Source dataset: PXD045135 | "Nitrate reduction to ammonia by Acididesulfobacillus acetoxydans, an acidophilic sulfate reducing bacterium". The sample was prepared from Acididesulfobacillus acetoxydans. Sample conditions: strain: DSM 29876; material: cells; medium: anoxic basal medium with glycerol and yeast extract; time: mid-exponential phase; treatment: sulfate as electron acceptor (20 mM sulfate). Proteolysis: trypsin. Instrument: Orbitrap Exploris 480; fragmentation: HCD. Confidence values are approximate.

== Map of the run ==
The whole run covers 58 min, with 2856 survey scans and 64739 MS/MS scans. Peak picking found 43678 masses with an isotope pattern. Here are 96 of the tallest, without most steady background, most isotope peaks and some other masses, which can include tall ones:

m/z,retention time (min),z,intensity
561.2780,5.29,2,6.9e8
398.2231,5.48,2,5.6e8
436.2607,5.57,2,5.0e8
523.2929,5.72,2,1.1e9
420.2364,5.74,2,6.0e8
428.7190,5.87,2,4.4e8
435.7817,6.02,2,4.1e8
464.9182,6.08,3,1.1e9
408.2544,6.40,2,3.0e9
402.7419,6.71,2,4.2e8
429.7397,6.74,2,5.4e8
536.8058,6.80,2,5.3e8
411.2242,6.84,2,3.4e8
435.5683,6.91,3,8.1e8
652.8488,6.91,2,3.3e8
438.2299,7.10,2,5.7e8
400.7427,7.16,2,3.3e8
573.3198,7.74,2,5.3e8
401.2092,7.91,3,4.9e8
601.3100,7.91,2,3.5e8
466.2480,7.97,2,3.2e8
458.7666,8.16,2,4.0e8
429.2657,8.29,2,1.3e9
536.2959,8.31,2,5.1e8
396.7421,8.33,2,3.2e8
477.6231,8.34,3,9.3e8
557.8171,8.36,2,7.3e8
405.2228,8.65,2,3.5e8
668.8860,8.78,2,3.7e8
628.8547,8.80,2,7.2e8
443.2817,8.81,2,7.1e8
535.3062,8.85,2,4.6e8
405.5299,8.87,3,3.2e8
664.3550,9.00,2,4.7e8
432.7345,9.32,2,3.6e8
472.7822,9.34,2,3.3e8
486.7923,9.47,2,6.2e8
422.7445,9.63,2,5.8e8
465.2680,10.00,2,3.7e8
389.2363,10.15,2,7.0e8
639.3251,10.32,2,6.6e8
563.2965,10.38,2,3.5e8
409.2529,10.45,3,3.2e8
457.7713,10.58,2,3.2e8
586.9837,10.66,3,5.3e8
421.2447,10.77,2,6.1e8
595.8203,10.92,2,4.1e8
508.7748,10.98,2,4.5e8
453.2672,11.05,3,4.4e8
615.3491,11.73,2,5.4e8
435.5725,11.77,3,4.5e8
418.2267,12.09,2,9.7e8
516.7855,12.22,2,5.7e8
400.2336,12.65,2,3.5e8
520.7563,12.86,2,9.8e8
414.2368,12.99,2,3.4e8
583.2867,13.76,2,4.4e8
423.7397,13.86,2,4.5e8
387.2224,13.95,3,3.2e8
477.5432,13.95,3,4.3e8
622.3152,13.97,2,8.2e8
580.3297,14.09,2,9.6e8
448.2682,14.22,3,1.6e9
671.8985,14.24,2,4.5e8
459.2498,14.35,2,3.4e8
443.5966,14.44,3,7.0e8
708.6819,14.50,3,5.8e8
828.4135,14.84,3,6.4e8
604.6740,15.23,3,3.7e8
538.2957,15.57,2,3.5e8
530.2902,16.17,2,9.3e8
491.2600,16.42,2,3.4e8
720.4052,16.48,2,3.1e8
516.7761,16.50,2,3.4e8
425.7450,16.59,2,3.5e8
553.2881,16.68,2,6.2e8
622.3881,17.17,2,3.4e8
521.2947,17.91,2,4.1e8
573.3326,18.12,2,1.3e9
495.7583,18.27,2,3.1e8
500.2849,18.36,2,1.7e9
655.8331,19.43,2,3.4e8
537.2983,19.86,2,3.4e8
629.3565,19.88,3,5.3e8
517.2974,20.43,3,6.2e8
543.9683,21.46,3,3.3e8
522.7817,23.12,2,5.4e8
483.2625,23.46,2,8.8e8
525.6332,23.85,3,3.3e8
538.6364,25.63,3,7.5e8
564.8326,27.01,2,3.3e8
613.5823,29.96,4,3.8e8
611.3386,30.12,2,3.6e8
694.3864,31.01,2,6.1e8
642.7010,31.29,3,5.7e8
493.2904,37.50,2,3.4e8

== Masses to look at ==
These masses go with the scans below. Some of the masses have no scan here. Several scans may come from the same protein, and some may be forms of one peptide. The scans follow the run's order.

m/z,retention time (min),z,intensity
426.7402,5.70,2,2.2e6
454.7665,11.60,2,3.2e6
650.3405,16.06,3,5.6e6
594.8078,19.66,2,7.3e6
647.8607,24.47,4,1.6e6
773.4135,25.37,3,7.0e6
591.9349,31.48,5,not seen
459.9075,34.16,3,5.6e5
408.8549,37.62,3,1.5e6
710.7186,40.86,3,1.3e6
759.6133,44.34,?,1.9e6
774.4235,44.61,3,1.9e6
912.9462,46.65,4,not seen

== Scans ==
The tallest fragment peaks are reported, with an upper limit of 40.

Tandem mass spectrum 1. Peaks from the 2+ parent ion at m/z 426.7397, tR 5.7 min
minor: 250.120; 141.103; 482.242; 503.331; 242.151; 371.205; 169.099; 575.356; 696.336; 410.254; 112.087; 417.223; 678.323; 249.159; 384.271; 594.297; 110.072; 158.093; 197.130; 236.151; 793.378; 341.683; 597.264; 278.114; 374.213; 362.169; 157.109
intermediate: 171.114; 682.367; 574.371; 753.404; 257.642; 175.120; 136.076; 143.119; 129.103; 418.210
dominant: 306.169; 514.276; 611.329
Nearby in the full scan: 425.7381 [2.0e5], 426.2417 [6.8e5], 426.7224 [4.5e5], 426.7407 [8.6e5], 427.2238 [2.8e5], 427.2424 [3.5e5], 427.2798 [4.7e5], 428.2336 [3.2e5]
Annotated peaks: y1 (175.120); y4 (417.223); y5 (514.276); y5^2 (257.642); y6 (611.329); y6^2 (306.169); y7 (682.367); y7^2 (341.683); y8 (753.404); b2 (171.114); b3 (242.151); y1-H2O (157.109); y1-NH3 (158.093); y6-NH3 (594.297); a2 (143.119); int. AP-CO (141.103); int. AP (169.099); immonium R-NH3 (112.087)
Leading candidate: VAAPPAGNR
P(correct): 99%
Next best: none close

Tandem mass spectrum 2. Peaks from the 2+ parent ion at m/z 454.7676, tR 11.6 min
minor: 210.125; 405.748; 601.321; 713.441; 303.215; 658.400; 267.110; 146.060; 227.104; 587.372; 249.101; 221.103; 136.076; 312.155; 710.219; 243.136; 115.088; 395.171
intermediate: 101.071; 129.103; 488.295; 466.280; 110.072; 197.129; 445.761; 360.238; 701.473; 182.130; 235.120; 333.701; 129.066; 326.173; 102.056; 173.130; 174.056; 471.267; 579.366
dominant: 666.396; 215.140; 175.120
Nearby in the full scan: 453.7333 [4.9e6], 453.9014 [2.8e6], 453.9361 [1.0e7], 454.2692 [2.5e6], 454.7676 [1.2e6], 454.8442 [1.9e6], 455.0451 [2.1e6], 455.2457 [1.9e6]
Annotated peaks: y1 (175.120); y2 (303.215); y3 (466.280); y4 (579.366); y5 (666.396); y5^2 (333.701); b2 (243.136); b3-H2O (312.155); a1 (102.056); a2 (215.140); prec-H2O^2 (445.761); immonium Y (136.076)
Leading candidate: EISLYKR
P(correct): 99%
Next best: none close

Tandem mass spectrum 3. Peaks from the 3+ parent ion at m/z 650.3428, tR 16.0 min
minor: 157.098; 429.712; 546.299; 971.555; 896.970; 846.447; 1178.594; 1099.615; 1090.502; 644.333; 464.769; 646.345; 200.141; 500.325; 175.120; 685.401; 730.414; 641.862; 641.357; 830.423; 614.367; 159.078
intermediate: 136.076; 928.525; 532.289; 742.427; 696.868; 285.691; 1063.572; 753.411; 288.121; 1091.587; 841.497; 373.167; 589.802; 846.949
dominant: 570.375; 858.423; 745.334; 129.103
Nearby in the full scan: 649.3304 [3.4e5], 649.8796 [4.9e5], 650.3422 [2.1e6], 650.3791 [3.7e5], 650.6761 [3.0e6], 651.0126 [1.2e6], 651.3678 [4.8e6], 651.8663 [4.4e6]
Annotated peaks: y1 (175.120); y5 (570.375); y5^2 (285.691); y6 (685.401); y7 (742.427); y8 (841.497); y9 (928.525); y9^2 (464.769); y10 (1091.587); y10^2 (546.299); b6 (745.334); b6^2 (373.167); b7 (858.423); b7^2 (429.712); y3-NH3^2 (200.141); b9-H2O (1090.502); a7 (830.423); prec-H2O^3 (644.333); immonium Y (136.076)
Leading candidate: M(+15.99)RPTENIYSVGDPGKIR
P(correct): 99%
Next best: none close
Looks chimeric with: GVTGEITIDPNTHNPQKK [z=3] - b2 (157.098); y4 (500.325); y5 (614.367); y9 (1063.572); y10 (1178.594)

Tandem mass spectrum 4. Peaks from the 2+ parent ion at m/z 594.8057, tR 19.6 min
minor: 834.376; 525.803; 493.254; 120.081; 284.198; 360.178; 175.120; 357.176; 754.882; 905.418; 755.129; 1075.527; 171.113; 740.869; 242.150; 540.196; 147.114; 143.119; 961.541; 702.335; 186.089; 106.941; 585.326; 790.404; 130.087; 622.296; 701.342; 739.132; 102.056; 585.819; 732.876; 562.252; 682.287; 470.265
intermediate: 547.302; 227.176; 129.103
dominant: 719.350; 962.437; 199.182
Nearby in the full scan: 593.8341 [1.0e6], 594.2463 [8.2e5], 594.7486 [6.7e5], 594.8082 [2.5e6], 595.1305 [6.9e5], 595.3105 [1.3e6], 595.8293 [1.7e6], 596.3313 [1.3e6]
Annotated peaks: y1 (175.120); y4 (493.254); y5 (622.296); y6 (719.350); y6^2 (360.178); y7 (834.376); y8 (905.418); y9 (962.437); y10 (1075.527); b2 (227.176); b3 (284.198); b5 (470.265); y6-H2O (701.342); a2 (199.182); int. IG-CO (143.119); int. IG (171.113); int. IGA (242.150); int. IGAD (357.176); immonium E (102.056); immonium F (120.081)
Leading candidate: LIGADPEGFNR
P(correct): 99%
Next best: none close

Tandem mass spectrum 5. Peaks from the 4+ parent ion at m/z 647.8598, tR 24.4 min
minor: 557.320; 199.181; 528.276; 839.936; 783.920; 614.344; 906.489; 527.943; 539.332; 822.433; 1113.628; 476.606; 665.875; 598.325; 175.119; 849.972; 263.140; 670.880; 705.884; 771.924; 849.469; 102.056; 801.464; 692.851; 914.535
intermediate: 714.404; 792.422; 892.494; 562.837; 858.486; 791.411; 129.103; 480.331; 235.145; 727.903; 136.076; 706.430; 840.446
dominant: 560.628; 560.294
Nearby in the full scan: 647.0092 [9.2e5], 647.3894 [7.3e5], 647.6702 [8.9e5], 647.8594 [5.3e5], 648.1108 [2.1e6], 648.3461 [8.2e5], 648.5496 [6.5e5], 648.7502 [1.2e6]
Annotated peaks: y10 (1113.628); y10^2 (557.320); y11^2 (614.344); y12^2 (670.880); y13^2 (727.903); y14^2 (792.422); y16^2 (906.489); b4 (480.331); b6 (706.430); b8 (892.494); b15^2 (822.433); y1-H2O (129.103); y14-NH3^2 (783.920); y15-NH3^2 (840.446); b3-H2O^2 (175.119); immonium E (102.056)
Leading candidate: IRPLPEADLENLNPAEKLKDGQK
P(correct): 90%
Next best: none close

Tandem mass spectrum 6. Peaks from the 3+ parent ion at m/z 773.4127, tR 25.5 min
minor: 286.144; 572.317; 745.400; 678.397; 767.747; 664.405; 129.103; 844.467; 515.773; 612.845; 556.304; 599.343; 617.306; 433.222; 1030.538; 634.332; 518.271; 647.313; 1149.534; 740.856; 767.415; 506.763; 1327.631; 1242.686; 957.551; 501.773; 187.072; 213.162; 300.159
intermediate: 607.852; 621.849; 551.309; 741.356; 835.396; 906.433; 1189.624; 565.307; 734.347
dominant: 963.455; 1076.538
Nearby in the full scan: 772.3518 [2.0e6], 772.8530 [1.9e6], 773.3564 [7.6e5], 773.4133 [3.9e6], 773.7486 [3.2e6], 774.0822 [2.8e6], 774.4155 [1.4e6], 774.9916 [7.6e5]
Annotated peaks: y5 (518.271); y6 (647.313); y7 (734.347); y8 (835.396); y9 (906.433); y10 (963.455); y11 (1076.538); y12 (1189.624); b3 (433.222); b5 (617.306); b6 (745.400); b7 (844.467); b9 (1030.538); b9^2 (515.773); b10^2 (565.307); b11 (1242.686); b11^2 (621.849); b12^2 (678.397); b9-H2O^2 (506.763); b10-H2O^2 (556.304); b11-H2O^2 (612.845); prec-H2O^3 (767.415); int. GE (187.072); int. VI (213.162); prec-H2O^3 M+1 (767.747)
Leading candidate: ERFPSKVGEVILGATSEQGGTR
P(correct): 99%
Next best: none close

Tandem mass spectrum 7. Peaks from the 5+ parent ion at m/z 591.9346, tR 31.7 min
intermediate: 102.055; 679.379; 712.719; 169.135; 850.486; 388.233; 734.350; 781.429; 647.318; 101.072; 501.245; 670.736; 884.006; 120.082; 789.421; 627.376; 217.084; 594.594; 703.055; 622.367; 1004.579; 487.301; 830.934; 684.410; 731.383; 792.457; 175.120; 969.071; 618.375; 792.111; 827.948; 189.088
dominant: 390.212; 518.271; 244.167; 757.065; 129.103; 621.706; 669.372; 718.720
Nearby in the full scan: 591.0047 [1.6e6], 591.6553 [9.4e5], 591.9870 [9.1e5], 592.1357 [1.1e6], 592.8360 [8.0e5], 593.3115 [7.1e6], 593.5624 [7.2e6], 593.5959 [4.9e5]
Against scan 6, this peptide measures about 637.42 Da heavier. Recurring here: that scan's y5, y6 and y7.
Annotated peaks: y1 (175.120); y4 (390.212); y5 (518.271); y6 (647.318); y7 (734.350); b17^3 (627.376); y5-NH3 (501.245); a2 (169.135); immonium Q (101.072); immonium E (102.055); immonium F (120.082)
Leading candidate: PVTLVKERFPSKVGEVILGATSEQGGTR
P(correct): 90%
Next best: none close

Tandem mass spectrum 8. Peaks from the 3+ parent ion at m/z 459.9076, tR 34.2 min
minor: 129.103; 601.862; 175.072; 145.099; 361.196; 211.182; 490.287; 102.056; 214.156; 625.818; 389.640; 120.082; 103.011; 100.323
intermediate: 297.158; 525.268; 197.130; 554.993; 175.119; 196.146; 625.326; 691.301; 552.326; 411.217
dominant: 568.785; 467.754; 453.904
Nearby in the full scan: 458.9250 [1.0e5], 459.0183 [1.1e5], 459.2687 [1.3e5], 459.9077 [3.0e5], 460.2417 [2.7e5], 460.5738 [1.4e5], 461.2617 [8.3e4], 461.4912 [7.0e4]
Annotated peaks: y1 (175.119); y4^2 (297.158); y7^2 (467.754); y8^2 (525.268); y9^2 (568.785); y10^2 (625.326); y5-NH3 (691.301); a2 (214.156); prec-H2O^3 (453.904)
Leading candidate: QLSDILDMMRR
P(correct): 99%
Next best: none close

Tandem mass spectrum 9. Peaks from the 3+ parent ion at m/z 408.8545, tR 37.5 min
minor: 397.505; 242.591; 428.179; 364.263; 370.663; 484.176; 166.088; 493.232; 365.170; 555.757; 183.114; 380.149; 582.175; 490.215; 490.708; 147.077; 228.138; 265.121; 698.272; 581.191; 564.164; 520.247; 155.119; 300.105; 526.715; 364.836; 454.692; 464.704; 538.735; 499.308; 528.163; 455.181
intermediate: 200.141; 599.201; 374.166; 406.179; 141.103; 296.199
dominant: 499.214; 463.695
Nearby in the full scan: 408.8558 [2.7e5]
Annotated peaks: y2 (147.077); y5 (484.176); y6 (599.201); y7 (698.272); b2 (228.138); y6-H2O (581.191); a2 (200.141)
Leading candidate: NIADLVDAEVGA with a calcium ion in place of two protons (+37.947 Da) (unlocalised)
P(correct): 40%
Next best: none close

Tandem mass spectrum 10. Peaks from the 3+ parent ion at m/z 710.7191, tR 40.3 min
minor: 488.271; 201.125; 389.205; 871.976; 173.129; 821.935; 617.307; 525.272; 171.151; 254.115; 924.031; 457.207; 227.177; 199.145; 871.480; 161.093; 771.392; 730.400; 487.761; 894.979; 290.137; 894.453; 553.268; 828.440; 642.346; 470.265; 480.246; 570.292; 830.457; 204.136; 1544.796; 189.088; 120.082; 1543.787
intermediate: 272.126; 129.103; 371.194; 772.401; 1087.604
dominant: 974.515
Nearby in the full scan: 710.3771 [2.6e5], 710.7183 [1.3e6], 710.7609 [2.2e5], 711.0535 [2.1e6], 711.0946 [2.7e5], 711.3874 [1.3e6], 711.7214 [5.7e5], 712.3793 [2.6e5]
Annotated peaks: y2 (204.136); y4 (480.246); y5 (617.307); y6 (730.400); y8 (974.515); y8^2 (487.761); y9 (1087.604); y14 (1543.787); y14^2 (772.401); y15^2 (821.935); y16^2 (871.480); b2 (189.088); b3 (290.137); b4 (389.205); b5 (488.271); y1-H2O (129.103); b3-H2O (272.126); b4-H2O (371.194); b5-H2O (470.265); a2 (161.093); int. VV-CO (171.151); int. TV-CO (173.129); int. VV (199.145); int. TV (201.125); int. LL (227.177); int. PFLHF (642.346); int. PFLHFE (771.392); immonium F (120.082); y16^2 M+1 (871.976); y14 M+1 (1544.796)
Leading candidate: TSTVVVGGDNLLPFLHFEGK
P(correct): 99%
Next best: none close

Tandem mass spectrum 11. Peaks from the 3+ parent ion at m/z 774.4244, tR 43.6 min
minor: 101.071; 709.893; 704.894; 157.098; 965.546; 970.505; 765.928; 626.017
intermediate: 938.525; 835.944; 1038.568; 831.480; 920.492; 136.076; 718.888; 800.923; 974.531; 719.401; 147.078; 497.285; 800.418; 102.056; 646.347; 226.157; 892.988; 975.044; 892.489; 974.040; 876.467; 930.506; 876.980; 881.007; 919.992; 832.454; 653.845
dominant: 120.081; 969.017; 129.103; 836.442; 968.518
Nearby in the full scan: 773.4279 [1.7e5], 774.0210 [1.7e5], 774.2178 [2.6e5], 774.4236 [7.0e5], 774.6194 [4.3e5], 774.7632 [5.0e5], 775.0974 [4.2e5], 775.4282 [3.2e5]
Annotated peaks: y2 (147.078); b15^2 (831.480); b16^2 (881.007); b17^2 (938.525); b18^2 (974.040); b19^2 (1038.568); b14-H2O^2 (765.928); b18-NH3^2 (965.546); immonium Q (101.071); immonium E (102.056)
Leading candidate: NPEAVKLVQRNIADLVDAEVGA
P(correct): 90%
Next best: none close

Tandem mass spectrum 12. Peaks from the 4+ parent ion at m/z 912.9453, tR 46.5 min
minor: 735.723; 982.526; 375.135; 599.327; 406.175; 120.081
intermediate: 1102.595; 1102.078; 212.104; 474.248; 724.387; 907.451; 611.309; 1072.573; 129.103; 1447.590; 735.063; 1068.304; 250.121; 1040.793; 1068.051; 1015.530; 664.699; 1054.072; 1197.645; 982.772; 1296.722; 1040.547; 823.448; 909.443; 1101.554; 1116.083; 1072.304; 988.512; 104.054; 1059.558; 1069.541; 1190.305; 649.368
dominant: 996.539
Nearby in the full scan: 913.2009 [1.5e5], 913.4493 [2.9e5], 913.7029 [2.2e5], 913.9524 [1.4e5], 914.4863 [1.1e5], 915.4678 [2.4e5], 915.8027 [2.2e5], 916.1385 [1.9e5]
Annotated peaks: y5 (474.248); y6 (611.309); y7 (724.387); y8 (823.448); y11 (1197.645); y11^2 (599.327); y12 (1296.722); y18^2 (996.539); y18^3 (664.699); y20^2 (1102.078); y20^3 (735.063); b3 (375.135); int. NP (212.104); immonium M (104.054); immonium F (120.081)
Leading candidate: MENANEKNTNGENPNPDLEQIVFNLVLHGGNAR
P(correct): 90%
Next best: none close

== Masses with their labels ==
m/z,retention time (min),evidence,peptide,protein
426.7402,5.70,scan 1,VAAPPAGNR,Competence protein ComEA helix-hairpin-helix repeat region (A0A8S0WDN7)
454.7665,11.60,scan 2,EISLYKR,"PTS system, Lactose/Cellobiose specific IIA subunit (A0A8S0Y4J5)"
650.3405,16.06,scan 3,M(+15.99)RPTENIYSVGDPGKIR,GDP-6-deoxy-D-mannose reductase (A0A8S0Y1K7)
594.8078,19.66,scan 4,LIGADPEGFNR,CO dehydrogenase/acetyl-CoA synthase delta subunit (A0A8S0Y3A1)
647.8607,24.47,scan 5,IRPLPEADLENLNPAEKLKDGQK,Competence protein ComEA helix-hairpin-helix repeat region (A0A8S0WDN7)
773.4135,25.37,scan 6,ERFPSKVGEVILGATSEQGGTR,CO dehydrogenase/acetyl-CoA synthase delta subunit (A0A8S0Y3A1)
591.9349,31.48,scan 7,PVTLVKERFPSKVGEVILGATSEQGGTR,CO dehydrogenase/acetyl-CoA synthase delta subunit (A0A8S0Y3A1)
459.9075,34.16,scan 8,QLSDILDMMRR,GDP-6-deoxy-D-mannose reductase (A0A8S0Y1K7)
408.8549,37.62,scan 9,"NIADLVDAEVGA plus a calcium ion in place of two protons (+37.947 Da), site not determined (only a guess)","CO dehydrogenase/acetyl-CoA synthase delta subunit (A0A8S0Y3A1), if the peptide is right"
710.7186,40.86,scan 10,TSTVVVGGDNLLPFLHFEGK,CO dehydrogenase/acetyl-CoA synthase delta subunit (A0A8S0Y3A1)
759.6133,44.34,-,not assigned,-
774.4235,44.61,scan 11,NPEAVKLVQRNIADLVDAEVGA,CO dehydrogenase/acetyl-CoA synthase delta subunit (A0A8S0Y3A1)
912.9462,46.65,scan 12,MENANEKNTNGENPNPDLEQIVFNLVLHGGNAR,"PTS system, Lactose/Cellobiose specific IIA subunit (A0A8S0Y4J5)"

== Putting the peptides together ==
- Scans 1 and 5: 2 peptides of Competence protein ComEA helix-hairpin-helix repeat region (DEACI_0014, A0A8S0WDN7). These scans cover residues 72-94 and 143-151 of its 249 residues.
- Scans 2 and 12: 2 peptides of PTS system, Lactose/Cellobiose specific IIA subunit (DEACI_3466, A0A8S0Y4J5). These scans cover residues 1-33 and 107-113 of its 122 residues.
- Scans 3 and 8: 2 peptides of GDP-6-deoxy-D-mannose reductase (DEACI_0201, A0A8S0Y1K7). These scans cover residues 324-334 and 348-364 of its 397 residues.
- Scans 4, 6, 7, 10 and 11: 5 peptides of CO dehydrogenase/acetyl-CoA synthase delta subunit (DEACI_1301, A0A8S0Y3A1). These scans cover residues 2-49, 102-112 and 303-324 of its 324 residues. Scan 9 may belong here too.